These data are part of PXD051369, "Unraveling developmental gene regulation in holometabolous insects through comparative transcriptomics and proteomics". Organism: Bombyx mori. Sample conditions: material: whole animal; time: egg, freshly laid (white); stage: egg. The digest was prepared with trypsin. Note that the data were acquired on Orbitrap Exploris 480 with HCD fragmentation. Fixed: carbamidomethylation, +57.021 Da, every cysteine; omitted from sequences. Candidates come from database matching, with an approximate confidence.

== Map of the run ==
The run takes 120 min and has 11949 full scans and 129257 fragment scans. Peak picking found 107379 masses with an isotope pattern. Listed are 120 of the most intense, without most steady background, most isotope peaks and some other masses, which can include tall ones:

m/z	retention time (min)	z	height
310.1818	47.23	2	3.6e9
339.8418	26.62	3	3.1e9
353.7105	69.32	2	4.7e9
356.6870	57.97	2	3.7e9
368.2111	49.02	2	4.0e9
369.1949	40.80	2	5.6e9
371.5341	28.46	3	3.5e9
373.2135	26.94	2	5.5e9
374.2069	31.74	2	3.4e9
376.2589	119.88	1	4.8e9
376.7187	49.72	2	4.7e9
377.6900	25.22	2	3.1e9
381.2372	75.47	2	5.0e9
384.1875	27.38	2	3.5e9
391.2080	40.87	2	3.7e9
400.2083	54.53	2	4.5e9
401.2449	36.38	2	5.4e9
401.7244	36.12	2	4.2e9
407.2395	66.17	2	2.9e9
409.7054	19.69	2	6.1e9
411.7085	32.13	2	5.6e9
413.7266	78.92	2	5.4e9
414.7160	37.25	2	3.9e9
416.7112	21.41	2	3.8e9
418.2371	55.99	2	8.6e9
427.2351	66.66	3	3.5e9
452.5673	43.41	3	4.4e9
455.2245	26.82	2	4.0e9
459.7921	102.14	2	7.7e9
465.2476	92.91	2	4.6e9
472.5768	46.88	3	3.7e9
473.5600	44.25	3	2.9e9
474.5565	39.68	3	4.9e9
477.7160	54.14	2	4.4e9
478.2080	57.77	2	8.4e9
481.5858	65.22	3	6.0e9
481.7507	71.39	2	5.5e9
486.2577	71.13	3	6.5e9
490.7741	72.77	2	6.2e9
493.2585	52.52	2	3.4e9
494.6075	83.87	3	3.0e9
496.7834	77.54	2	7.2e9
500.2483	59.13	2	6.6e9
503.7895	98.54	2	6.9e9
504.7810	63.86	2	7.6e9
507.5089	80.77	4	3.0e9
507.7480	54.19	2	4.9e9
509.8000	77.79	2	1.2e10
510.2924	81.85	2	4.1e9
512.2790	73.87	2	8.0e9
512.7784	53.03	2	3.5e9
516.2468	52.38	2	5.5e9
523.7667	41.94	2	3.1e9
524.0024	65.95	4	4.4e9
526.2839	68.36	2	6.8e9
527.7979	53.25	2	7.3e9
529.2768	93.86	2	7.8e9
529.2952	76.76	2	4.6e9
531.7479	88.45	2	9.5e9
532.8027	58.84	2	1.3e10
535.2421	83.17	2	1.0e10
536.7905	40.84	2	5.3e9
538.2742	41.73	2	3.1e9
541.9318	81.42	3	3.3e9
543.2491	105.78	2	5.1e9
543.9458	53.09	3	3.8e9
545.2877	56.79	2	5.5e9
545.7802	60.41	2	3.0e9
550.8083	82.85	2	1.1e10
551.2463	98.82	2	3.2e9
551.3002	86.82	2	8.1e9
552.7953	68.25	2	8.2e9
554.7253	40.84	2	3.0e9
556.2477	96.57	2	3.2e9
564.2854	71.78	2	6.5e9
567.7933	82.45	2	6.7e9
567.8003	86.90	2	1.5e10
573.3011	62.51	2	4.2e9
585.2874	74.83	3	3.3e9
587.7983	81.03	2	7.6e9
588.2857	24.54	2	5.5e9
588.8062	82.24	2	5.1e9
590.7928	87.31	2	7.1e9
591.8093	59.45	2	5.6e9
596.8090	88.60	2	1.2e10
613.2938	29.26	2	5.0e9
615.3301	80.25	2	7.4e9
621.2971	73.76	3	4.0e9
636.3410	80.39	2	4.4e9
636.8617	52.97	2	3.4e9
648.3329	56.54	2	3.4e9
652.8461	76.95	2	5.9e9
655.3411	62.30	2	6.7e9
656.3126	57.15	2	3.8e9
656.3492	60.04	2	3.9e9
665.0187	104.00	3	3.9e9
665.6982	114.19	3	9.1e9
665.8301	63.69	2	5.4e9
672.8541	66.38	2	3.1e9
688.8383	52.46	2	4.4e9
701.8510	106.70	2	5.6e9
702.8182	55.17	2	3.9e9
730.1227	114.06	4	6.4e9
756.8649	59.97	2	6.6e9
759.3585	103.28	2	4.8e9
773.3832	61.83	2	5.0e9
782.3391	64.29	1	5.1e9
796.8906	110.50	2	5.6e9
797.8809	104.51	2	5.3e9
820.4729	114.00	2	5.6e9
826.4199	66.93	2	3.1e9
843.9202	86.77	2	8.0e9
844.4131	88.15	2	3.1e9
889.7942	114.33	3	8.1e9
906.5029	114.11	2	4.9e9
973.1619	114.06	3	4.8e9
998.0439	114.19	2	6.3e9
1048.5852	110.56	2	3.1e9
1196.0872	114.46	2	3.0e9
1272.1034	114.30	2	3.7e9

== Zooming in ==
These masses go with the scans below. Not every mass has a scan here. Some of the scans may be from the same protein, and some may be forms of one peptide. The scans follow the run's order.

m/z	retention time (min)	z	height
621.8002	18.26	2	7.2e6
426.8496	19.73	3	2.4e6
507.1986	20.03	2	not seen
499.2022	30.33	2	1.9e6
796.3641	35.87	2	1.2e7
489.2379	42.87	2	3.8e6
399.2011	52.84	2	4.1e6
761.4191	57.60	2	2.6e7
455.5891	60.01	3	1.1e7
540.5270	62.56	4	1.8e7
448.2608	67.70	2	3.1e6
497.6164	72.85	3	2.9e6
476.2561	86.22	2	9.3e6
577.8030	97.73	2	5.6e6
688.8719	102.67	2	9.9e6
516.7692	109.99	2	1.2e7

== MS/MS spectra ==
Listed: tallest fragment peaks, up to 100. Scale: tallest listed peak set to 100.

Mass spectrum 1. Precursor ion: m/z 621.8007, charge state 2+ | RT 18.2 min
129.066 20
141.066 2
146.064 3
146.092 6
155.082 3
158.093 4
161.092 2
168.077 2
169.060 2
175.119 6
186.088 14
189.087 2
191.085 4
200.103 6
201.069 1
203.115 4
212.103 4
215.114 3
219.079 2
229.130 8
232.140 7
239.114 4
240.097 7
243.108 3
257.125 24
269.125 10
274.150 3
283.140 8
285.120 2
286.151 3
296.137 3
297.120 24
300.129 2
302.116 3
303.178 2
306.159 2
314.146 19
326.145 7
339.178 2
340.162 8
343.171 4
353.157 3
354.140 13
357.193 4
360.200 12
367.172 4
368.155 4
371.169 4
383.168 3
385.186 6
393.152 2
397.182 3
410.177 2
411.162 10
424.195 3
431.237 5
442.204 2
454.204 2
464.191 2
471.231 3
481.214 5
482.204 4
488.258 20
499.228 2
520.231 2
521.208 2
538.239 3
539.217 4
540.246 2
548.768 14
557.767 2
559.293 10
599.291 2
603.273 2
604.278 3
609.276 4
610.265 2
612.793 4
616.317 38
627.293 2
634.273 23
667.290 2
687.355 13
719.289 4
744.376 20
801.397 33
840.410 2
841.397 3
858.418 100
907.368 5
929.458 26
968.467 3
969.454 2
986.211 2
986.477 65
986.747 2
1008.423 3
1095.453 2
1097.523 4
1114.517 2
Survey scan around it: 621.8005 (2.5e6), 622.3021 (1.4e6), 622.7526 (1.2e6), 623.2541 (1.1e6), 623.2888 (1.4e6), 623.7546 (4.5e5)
ID: GAQGAGGGAGAGAGAGR (confident)
Protein: Protein transport protein Sec31A (A0A8R2MBY7)
Identified fragments: 129.066 b2, 158.093 y1-17, 175.119 y1, 186.088 int QG, 200.103 int AQ, 215.114 y2-17, 229.130 a3, 232.140 y2, 239.114 b3-18, 240.097 b3-17, 243.108 int GAGG, 257.125 b3, 286.151 y3-17, 296.137 b4-18, 297.120 b4-17, 303.178 y3, 314.146 b4, 343.171 y4-17, 360.200 y4, 367.172 b5-18, 368.155 b5-17, 385.186 b5, 424.195 b6-18, 431.237 y5, 442.204 b6, 471.231 y6-17, 481.214 b7-18, 482.204 b7-17, 488.258 y6, 499.228 b7, 538.239 b8-18, 539.217 b8-17, 557.767 y15^2, 559.293 y7, 599.291 y8-17, 609.276 b9-18, 612.793 parent-18^2, 616.317 y8, 687.355 y9, 744.376 y10, 801.397 y11, 841.397 y12-17, 858.418 y12, 929.458 y13, 969.454 y14-17, 986.477 y14

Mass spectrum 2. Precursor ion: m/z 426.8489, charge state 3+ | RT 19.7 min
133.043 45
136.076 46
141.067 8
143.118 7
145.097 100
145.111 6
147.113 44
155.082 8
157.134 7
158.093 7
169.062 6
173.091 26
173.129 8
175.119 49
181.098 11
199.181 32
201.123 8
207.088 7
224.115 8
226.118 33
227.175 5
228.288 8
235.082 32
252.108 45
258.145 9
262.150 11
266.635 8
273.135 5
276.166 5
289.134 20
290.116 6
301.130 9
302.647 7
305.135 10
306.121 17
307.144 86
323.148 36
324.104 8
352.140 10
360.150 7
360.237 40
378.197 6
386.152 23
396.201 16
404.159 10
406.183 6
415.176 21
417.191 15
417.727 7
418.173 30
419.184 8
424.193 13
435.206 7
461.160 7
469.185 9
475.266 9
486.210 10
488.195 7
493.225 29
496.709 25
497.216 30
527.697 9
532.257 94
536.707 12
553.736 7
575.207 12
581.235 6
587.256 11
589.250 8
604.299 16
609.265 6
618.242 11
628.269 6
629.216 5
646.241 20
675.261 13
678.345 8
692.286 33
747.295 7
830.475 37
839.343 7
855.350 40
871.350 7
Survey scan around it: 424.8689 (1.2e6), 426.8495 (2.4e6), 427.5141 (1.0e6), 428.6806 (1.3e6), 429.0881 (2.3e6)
ID: TANHYCPQCK (confident)
Protein: LITAF domain-containing protein (A0A8R1WIC8)
Identified fragments: 133.043 imm C(cam), 136.076 imm Y, 145.097 a2, 147.113 y1, 155.082 b2-18, 173.091 b2, 224.115 int NH-28, 226.118 int PQ, 252.108 int NH, 266.635 y4^2, 273.135 int HY-28, 289.134 y2-18, 290.116 y2-17, 301.130 int HY, 307.144 y2, 323.148 int ANH, 324.104 int YC, 386.152 int CPQ, 396.201 a4, 406.183 b4-18, 415.176 int NHY, 417.191 y3-18, 418.173 y3-17, 424.193 b4, 435.206 y3, 461.160 int HYC, 486.210 int ANHY, 488.195 y7-17^2, 496.709 y7^2, 532.257 y4, 553.736 y8^2, 575.207 int NHYC, 587.256 b5, 589.250 y9^2, 675.261 y5-17, 692.286 y5, 747.295 b6, 855.350 y6

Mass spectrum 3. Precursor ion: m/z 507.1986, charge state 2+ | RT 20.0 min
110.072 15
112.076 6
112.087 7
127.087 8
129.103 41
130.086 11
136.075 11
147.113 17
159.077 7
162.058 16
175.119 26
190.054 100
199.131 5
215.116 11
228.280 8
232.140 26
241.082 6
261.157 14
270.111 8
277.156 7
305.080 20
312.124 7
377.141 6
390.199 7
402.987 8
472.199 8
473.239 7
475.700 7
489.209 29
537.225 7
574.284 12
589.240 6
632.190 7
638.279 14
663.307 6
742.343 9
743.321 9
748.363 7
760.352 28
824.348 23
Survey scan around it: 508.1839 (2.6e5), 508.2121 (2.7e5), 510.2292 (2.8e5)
ID: [Acetyl]-M[Oxidation]DATM[Oxidation]ENK (confident)
Protein: LITAF domain-containing protein (A0A8R1WIC8)
Identified fragments: 129.103 y1-18, 130.086 y1-17, 147.113 y1, 162.058 a1, 190.054 b1, 241.082 b2-64, 261.157 y2, 305.080 b2, 390.199 y3, 473.239 y4-64, 574.284 y5-64, 638.279 y5, 760.352 y7-64, 824.348 y7

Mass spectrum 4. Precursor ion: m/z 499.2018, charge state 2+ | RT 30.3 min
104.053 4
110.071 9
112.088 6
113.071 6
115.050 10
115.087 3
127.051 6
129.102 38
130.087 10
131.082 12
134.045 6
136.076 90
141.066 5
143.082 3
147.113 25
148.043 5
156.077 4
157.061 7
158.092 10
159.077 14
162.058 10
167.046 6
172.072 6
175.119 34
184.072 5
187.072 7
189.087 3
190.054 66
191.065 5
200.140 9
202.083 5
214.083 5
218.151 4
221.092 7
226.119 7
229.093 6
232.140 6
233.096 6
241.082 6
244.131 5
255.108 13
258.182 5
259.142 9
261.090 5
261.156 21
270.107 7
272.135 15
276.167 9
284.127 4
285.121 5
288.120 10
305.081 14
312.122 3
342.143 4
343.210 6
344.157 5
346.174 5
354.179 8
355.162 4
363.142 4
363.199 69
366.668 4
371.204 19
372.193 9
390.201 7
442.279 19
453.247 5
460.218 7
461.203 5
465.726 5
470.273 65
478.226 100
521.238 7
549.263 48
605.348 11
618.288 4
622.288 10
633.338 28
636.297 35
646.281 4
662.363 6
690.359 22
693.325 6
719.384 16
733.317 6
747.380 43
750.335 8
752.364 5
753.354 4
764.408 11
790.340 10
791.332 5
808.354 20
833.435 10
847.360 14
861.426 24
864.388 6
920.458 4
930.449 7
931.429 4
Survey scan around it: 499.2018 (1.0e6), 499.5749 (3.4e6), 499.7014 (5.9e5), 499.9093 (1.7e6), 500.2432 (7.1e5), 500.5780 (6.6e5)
Relative to scan 3, the neutral mass is about 15.99 Da lighter. Recurring here: scan 3's b1, b2, y1, y2 and y3. Shifted by that mass: that scan's y5 to 622.288, y7 to 808.354.
ID: [Acetyl]-M[Oxidation]DATMENK (confident)
Protein: LITAF domain-containing protein (A0A8R1WIC8)
Identified fragments: 104.053 imm M, 129.102 y1-18, 130.087 y1-17, 147.113 y1, 162.058 a1, 190.054 b1, 241.082 b2-64, 244.131 y2-17, 261.156 y2, 305.081 b2, 312.122 b3-64, 372.193 y3-18, 390.201 y3, 521.238 y4, 622.288 y5, 693.325 y6, 790.340 y7-18, 791.332 y7-17, 808.354 y7
Probable co-eluting peptide: DRVVYGGNSADSTR, charge 3, m/z 499.57; its peaks: 175.119 y1, 272.135 b2, 276.167 y2, 363.199 y3, 371.204 b3, 470.273 b4, 478.226 y4, 549.263 y5, 633.338 b5, 636.297 y6, 690.359 b6, 747.380 b7, 750.335 y7, 861.426 b8, 864.388 y9

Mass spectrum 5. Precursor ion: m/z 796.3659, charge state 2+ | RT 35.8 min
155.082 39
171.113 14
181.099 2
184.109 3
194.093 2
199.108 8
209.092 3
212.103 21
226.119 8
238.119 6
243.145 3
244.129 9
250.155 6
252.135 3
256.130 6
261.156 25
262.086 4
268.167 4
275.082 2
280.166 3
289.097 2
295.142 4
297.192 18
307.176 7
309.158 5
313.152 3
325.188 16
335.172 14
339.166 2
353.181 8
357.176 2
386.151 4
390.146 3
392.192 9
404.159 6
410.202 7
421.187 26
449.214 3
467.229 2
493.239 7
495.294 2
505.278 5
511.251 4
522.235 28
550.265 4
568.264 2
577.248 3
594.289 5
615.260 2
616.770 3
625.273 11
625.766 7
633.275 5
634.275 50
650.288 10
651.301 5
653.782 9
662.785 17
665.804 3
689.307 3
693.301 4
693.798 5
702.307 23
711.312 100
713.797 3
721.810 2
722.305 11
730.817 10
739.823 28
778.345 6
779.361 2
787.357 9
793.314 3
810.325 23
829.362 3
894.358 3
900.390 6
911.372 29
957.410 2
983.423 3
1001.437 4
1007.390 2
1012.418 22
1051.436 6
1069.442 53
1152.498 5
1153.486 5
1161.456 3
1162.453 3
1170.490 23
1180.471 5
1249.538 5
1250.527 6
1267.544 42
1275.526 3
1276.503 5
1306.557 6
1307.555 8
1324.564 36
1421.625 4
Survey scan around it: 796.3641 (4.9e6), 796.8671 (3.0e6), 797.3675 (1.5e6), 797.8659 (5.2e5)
ID: LGPGPTGTTCQTCNK (confident)
Protein: LITAF domain-containing protein (A0A8R1WIC8)
Identified fragments: 155.082 int GP, 171.113 b2, 181.099 int PT-18, 199.108 int PT, 212.103 int GPG, 238.119 int GPT-18, 243.145 y2-18, 244.129 y2-17, 250.155 b3-18, 252.135 int PGP, 256.130 int GPT, 261.156 y2, 262.086 int TC, 268.167 b3, 275.082 int CN, 289.097 int CQ, 297.192 a4, 307.176 b4-18, 309.158 int GPGP, 313.152 int GPTG, 325.188 b4, 353.181 int PGPT, 357.176 int PTGT, 390.146 int TCQ, 404.159 y3-17, 410.202 int PGPTG, 421.187 y3, 505.278 b6-18, 511.251 int PGPTGT, 522.235 y4, 625.273 y11-18^2, 625.766 y11-17^2, 634.275 y11^2, 650.288 y5, 653.782 y12-18^2, 662.785 y12^2, 702.307 y13-18^2, 711.312 y13^2, 730.817 y14-18^2, 739.823 y14^2, 787.357 parent-18^2, 810.325 y6, 911.372 y7, 1012.418 y8, 1051.436 y9-18, 1069.442 y9, 1170.490 y10, 1249.538 y11-18, 1250.527 y11-17, 1267.544 y11, 1306.557 y12-18, 1307.555 y12-18 13C, 1324.564 y12, 1421.625 y13

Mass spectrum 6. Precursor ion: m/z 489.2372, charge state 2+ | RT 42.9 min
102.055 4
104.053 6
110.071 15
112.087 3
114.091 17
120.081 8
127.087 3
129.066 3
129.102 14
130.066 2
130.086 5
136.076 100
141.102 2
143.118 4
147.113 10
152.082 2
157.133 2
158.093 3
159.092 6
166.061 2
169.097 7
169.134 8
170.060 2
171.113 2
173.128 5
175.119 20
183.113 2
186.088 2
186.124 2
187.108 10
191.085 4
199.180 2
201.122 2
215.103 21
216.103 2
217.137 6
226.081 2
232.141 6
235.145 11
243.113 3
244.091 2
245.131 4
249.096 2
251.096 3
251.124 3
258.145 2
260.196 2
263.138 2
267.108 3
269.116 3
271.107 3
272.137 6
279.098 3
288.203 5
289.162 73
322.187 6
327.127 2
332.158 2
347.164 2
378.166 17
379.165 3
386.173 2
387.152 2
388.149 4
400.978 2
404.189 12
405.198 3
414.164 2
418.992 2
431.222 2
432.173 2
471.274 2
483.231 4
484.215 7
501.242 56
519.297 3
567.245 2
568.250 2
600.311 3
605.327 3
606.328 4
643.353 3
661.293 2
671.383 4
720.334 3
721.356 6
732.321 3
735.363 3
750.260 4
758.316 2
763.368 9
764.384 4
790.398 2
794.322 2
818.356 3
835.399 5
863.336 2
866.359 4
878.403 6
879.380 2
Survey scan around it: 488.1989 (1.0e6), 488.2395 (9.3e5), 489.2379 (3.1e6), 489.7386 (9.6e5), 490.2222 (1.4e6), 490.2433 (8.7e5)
ID: VDYVPN[Deamidated]NR (confident)
Protein: LITAF domain-containing protein (A0A8R1WIC8)
Identified fragments: 112.087 imm R-17, 136.076 imm Y, 158.093 y1-17, 175.119 y1, 187.108 a2, 215.103 b2, 235.145 int YV-28, 251.124 y4^2, 263.138 int YV, 272.137 y2-17, 279.098 int DY, 289.162 y2, 327.127 int PN[Deamidated]N, 378.166 b3, 404.189 y3, 483.231 y4-18, 484.215 y4-17, 501.242 y4, 600.311 y5, 763.368 y6, 878.403 y7

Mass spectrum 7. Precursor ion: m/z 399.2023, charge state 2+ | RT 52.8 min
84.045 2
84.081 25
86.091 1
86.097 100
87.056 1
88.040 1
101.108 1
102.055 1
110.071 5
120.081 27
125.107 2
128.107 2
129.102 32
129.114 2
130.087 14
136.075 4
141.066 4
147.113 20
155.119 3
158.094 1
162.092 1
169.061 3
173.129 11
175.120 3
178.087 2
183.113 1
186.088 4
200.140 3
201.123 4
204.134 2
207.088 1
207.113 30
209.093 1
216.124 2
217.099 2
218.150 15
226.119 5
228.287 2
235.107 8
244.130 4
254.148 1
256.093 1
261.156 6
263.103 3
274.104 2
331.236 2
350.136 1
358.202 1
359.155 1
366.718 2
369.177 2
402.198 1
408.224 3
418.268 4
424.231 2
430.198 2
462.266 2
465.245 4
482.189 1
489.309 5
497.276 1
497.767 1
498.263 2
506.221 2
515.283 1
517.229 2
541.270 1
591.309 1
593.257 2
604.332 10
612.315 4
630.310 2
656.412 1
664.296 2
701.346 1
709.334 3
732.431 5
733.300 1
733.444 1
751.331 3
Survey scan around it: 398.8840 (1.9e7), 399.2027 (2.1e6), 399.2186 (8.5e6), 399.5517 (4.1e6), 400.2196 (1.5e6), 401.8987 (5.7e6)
ID: ANFGFGGK (confident)
Protein: Protein transport protein Sec31A (A0A8R2MBY7)
Identified fragments: 84.081 imm K-17, 87.056 imm N, 101.108 imm K, 120.081 imm F, 129.102 y1-18, 130.087 y1-17, 147.113 y1, 158.094 a2, 169.061 b2-17, 186.088 b2, 204.134 y2, 244.130 y3-17, 261.156 y3, 408.224 y4, 465.245 y5, 612.315 y6, 709.334 y7-17

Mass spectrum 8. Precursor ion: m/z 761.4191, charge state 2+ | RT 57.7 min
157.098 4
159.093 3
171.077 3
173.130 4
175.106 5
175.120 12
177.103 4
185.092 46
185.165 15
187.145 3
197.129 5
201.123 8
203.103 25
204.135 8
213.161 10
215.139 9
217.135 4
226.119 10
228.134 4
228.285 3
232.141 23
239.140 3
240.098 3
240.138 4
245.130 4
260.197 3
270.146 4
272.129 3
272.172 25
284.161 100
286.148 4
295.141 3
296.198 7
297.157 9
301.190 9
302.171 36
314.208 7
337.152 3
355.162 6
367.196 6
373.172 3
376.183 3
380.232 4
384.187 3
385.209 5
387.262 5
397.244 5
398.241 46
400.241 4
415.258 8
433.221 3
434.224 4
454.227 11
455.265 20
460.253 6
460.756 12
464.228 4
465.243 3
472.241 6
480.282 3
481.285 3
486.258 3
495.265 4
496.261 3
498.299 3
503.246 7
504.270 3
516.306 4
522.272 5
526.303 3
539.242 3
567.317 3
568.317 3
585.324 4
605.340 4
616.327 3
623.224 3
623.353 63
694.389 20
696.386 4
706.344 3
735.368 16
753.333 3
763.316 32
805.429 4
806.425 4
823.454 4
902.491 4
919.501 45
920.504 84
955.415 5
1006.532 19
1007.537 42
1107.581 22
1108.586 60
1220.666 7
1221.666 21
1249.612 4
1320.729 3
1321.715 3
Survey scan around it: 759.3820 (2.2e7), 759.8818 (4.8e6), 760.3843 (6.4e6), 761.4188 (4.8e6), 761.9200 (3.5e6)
ID: TTVITSPQAPAGPPGK (confident)
Protein: LITAF domain-containing protein (A0A8R1WIC8)
Identified fragments: 173.130 int TV-28, 175.106 a2, 185.092 b2-18, 185.165 int VI-28, 187.145 int IT-28, 197.129 int IT-18, 201.123 int TV, 203.103 b2, 204.135 y2, 213.161 int VI, 215.139 int IT, 226.119 int PQ, 284.161 b3-18, 296.198 int TVI-18, 297.157 int PQA, 301.190 y3, 302.171 b3, 314.208 int TVI, 380.232 y4-18, 384.187 int SPQA, 387.262 a4, 397.244 b4-18, 398.241 y4, 415.258 b4, 455.265 y5, 460.253 y10^2, 465.243 int PQAPA, 498.299 b5-18, 516.306 b5, 522.272 int PQAPAG, 526.303 y6, 585.324 b6-18, 623.353 y7, 694.389 y8, 805.429 y9-17, 919.501 y10, 1006.532 y11, 1107.581 y12, 1220.666 y13, 1221.666 b13

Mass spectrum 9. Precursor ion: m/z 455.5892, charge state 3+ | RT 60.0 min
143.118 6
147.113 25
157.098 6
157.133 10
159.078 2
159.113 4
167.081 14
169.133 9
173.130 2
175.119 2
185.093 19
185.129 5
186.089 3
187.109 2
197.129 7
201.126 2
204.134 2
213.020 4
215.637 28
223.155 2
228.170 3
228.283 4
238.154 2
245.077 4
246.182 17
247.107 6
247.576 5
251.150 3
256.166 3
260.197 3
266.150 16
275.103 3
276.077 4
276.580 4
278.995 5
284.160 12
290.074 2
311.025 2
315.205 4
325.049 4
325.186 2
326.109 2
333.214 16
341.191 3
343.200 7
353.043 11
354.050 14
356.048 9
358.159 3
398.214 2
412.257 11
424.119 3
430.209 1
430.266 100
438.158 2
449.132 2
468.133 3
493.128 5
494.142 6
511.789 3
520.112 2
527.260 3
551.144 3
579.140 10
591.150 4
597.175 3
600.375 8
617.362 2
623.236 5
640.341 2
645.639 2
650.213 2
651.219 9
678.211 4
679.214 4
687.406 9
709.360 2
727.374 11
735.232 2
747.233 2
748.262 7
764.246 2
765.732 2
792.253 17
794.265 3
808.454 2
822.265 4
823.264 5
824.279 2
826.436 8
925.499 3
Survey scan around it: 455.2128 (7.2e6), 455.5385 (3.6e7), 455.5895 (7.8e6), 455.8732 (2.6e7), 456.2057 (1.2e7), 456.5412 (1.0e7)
ID: LAASPVVSLEGHGK (confident)
Protein: Protein transport protein Sec31A (A0A8R2MBY7)
Identified fragments: 147.113 y1, 157.133 a2, 185.129 b2, 187.109 y2-17, 204.134 y2, 228.170 a3, 238.154 b3-18, 256.166 b3, 315.205 a4, 325.186 b4-18, 341.191 y3, 343.200 b4, 398.214 y4, 511.789 y10^2, 527.260 y5, 640.341 y6, 709.360 y7-18, 727.374 y7, 826.436 y8, 925.499 y9

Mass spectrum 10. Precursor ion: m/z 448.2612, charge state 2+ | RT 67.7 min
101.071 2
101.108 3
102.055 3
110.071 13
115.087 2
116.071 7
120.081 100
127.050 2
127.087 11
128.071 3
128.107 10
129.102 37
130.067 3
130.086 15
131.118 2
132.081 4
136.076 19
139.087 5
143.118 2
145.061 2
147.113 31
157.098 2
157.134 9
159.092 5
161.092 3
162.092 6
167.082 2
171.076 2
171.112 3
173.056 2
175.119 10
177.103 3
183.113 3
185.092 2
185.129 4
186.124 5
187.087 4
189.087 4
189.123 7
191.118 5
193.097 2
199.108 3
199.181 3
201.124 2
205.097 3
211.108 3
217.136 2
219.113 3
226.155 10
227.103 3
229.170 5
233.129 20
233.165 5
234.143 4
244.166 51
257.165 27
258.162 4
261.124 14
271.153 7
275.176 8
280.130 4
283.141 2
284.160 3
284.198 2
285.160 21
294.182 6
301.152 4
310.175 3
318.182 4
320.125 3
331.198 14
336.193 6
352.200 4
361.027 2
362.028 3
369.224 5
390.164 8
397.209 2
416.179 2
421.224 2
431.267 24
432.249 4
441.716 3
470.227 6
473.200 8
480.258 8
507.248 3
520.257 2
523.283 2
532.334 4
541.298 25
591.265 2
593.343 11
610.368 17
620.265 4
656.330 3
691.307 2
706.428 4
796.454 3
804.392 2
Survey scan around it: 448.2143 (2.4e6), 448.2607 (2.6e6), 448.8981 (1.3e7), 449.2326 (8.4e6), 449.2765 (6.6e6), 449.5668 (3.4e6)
ID: VWGALPPR (fairly confident)
Protein: Protein transport protein Sec31A (A0A8R2MBY7)
Identified fragments: 159.092 imm W, 175.119 y1, 258.162 a2, 352.200 y3-17, 369.224 y3, 593.343 y6-17, 610.368 y6, 796.454 y7

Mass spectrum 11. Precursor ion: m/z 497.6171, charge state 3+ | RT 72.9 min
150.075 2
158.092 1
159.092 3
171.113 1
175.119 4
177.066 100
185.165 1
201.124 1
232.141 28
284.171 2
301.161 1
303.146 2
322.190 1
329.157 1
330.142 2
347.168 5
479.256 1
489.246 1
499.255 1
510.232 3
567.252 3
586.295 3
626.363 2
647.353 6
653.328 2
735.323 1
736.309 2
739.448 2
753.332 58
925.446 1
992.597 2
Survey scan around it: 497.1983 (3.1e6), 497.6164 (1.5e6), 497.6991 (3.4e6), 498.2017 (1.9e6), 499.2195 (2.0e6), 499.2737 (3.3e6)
ID: no reliable match

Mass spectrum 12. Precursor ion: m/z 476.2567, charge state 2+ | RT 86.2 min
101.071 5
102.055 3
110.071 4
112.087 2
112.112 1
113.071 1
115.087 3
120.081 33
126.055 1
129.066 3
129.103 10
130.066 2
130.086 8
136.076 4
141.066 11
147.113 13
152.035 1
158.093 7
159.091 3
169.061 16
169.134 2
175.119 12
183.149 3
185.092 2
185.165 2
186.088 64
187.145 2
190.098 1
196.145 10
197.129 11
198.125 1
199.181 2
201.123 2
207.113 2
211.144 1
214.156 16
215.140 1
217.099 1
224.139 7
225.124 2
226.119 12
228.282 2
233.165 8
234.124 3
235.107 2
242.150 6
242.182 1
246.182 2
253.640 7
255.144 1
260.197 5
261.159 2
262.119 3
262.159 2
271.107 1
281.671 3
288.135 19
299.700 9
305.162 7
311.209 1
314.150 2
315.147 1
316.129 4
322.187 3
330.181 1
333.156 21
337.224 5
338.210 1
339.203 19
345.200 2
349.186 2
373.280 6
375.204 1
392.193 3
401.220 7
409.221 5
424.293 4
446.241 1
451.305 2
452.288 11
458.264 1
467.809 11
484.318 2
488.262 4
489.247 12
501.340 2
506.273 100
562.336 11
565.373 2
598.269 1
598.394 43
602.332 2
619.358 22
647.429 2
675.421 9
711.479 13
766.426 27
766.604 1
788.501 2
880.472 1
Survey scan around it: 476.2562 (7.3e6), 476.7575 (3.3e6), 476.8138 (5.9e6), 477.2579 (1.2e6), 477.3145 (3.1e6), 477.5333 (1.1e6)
ID: ANFLPSFR (confident)
Protein: Protein transport protein Sec31A (A0A8R2MBY7)
Identified fragments: 112.087 imm R-17, 120.081 imm F, 158.093 a2, 169.061 b2-17, 175.119 y1, 183.149 int LP-28, 185.092 int PS, 186.088 b2, 207.113 int SF-28, 211.144 int LP, 217.099 int SF-18, 233.165 int FL-28, 234.124 int NF-28, 235.107 int SF, 253.640 y4^2, 261.159 int FL, 262.119 int NF, 305.162 a3, 315.147 b3-18, 316.129 b3-17, 322.187 y2, 333.156 b3, 375.204 y6-17^2, 392.193 y3-17, 409.221 y3, 446.241 b4, 488.262 y4-18, 489.247 y4-17, 506.273 y4, 602.332 y5-17, 619.358 y5, 766.426 y6, 880.472 y7
Probable co-eluting peptide: QIIPQLIK, charge 2, m/z 476.81; its peaks: 147.113 y1, 242.150 b2, 260.197 y2, 373.280 y3, 452.288 b4, 501.340 y4, 598.394 y5, 711.479 y6

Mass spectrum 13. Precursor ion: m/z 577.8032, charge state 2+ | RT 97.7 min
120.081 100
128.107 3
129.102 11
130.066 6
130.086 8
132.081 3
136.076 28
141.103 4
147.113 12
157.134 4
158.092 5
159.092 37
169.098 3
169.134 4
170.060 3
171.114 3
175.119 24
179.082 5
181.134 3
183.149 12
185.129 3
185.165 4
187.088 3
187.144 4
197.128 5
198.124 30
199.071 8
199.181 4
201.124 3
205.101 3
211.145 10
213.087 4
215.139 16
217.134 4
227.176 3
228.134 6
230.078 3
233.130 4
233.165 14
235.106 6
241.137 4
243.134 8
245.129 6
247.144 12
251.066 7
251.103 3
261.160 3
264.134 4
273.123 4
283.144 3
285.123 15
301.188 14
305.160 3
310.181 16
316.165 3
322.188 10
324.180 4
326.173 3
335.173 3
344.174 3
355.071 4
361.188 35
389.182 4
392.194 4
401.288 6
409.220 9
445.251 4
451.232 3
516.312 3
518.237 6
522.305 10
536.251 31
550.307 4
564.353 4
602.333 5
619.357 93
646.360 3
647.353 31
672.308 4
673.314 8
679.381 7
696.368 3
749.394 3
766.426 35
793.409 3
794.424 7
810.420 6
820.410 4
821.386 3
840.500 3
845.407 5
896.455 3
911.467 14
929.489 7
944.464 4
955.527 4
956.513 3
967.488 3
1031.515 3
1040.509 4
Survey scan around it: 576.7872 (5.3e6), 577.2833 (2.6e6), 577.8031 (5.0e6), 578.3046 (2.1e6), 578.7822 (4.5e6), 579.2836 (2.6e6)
ID: LETMYDLLR isolated at M+1 (fairly confident)
Protein: Protein transport protein Sec31A (A0A8R2MBY7)
Identified fragments: 136.076 imm Y, 158.092 y1-17, 175.119 y1, 215.139 a2, 243.134 b2, 326.173 b3-18, 401.288 y3, 516.312 y4, 679.381 y5, 810.420 y6, 911.467 y7, 1040.509 y8

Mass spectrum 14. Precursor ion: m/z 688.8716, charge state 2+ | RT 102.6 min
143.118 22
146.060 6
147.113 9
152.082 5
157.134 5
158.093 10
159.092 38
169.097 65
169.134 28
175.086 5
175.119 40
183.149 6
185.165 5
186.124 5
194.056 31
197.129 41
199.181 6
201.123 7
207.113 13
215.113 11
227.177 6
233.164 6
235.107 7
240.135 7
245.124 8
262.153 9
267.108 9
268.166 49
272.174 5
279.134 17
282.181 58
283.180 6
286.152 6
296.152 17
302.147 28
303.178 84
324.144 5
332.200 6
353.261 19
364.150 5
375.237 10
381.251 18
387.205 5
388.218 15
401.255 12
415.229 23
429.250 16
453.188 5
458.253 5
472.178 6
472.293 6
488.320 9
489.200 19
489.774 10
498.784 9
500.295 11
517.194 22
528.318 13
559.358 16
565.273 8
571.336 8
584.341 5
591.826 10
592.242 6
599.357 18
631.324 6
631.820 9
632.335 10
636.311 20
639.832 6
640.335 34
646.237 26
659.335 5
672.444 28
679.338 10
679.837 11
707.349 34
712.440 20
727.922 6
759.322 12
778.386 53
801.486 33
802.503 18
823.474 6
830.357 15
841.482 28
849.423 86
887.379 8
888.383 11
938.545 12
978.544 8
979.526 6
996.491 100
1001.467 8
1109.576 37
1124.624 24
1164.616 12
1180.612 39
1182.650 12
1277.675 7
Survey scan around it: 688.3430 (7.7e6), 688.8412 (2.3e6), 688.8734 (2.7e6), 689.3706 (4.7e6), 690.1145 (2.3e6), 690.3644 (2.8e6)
ID: VPALFAAAAFDQR (confident)
Protein: Protein transport protein Sec31A (A0A8R2MBY7)
Identified fragments: 158.093 y1-17, 169.134 a2, 175.119 y1, 197.129 b2, 268.166 b3, 282.181 int PAL, 286.152 y2-17, 303.178 y2, 332.200 int ALF, 381.251 b4, 429.250 int PALF, 528.318 b5, 565.273 y4, 599.357 b6, 636.311 y5, 707.349 y6, 778.386 y7, 849.423 y8, 996.491 y9, 1109.576 y10, 1180.612 y11, 1277.675 y12

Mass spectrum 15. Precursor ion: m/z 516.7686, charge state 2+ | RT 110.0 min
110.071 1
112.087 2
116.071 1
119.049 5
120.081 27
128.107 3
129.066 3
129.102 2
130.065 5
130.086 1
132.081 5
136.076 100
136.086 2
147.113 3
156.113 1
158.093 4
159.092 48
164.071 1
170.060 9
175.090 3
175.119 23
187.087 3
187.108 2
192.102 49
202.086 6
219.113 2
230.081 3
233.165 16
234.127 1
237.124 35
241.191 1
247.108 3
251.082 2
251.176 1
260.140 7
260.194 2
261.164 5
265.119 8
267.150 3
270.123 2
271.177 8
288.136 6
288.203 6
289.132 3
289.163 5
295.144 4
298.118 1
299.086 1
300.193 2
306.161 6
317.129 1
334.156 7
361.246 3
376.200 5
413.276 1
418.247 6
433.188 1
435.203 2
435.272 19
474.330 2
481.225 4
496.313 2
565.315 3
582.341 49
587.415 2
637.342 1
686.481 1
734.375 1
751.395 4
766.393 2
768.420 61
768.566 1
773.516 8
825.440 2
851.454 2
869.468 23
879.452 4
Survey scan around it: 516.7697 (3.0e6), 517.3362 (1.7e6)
ID: YTWFFLR (confident)
Protein: Protein transport protein Sec31A (A0A8R2MBY7)
Identified fragments: 112.087 imm R-17, 120.081 imm F, 136.076 imm Y, 158.093 y1-17, 159.092 imm W, 175.119 y1, 237.124 a2, 247.108 b2-18, 260.140 int TW-28, 265.119 b2, 267.150 int FF-28, 270.123 int TW-18, 271.177 y2-17, 288.136 int TW, 288.203 y2, 295.144 int FF, 306.161 int WF-28, 334.156 int WF, 376.200 y5-17^2, 418.247 y3-17, 433.188 b3-18, 435.203 int TWF, 435.272 y3, 481.225 int WFF, 565.315 y4-17, 582.341 y4, 751.395 y5-17, 768.420 y5, 851.454 y6-18, 869.468 y6

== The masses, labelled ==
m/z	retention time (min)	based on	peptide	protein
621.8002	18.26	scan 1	GAQGAGGGAGAGAGAGR	Protein transport protein Sec31A (A0A8R2MBY7)
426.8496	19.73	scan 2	TANHYCPQCK	LITAF domain-containing protein (A0A8R1WIC8)
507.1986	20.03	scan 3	[Acetyl]-M[Oxidation]DATM[Oxidation]ENK	LITAF domain-containing protein (A0A8R1WIC8)
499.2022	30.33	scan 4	[Acetyl]-M[Oxidation]DATMENK	LITAF domain-containing protein (A0A8R1WIC8)
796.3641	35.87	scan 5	LGPGPTGTTCQTCNK	LITAF domain-containing protein (A0A8R1WIC8)
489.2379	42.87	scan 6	VDYVPN[Deamidated]NR	LITAF domain-containing protein (A0A8R1WIC8)
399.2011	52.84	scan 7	ANFGFGGK	Protein transport protein Sec31A (A0A8R2MBY7)
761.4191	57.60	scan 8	TTVITSPQAPAGPPGK	LITAF domain-containing protein (A0A8R1WIC8)
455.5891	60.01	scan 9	LAASPVVSLEGHGK	Protein transport protein Sec31A (A0A8R2MBY7)
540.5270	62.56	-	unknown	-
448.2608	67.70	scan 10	VWGALPPR	Protein transport protein Sec31A (A0A8R2MBY7)
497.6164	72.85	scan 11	unknown	-
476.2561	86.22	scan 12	ANFLPSFR	Protein transport protein Sec31A (A0A8R2MBY7)
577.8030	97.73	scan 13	LETMYDLLR isolated at M+1	Protein transport protein Sec31A (A0A8R2MBY7)
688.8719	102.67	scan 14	VPALFAAAAFDQR	Protein transport protein Sec31A (A0A8R2MBY7)
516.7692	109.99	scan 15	YTWFFLR	Protein transport protein Sec31A (A0A8R2MBY7)

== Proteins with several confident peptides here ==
- Scans 1, 7, 9, 10, 12, 13, 14 and 15: 8 peptides of Protein transport protein Sec31A (A0A8R2MBY7). These scans cover residues 238-251, 309-321, 360-376, 392-399, 471-485, 688-695 and 1121-1129 of its 1193 residues.
- Scans 2, 3, 4, 5, 6 and 8: 5 peptides of LITAF domain-containing protein (A0A8R1WIC8). These scans cover residues 1-8, 48-78, 84-91 and 120-129 of its 138 residues.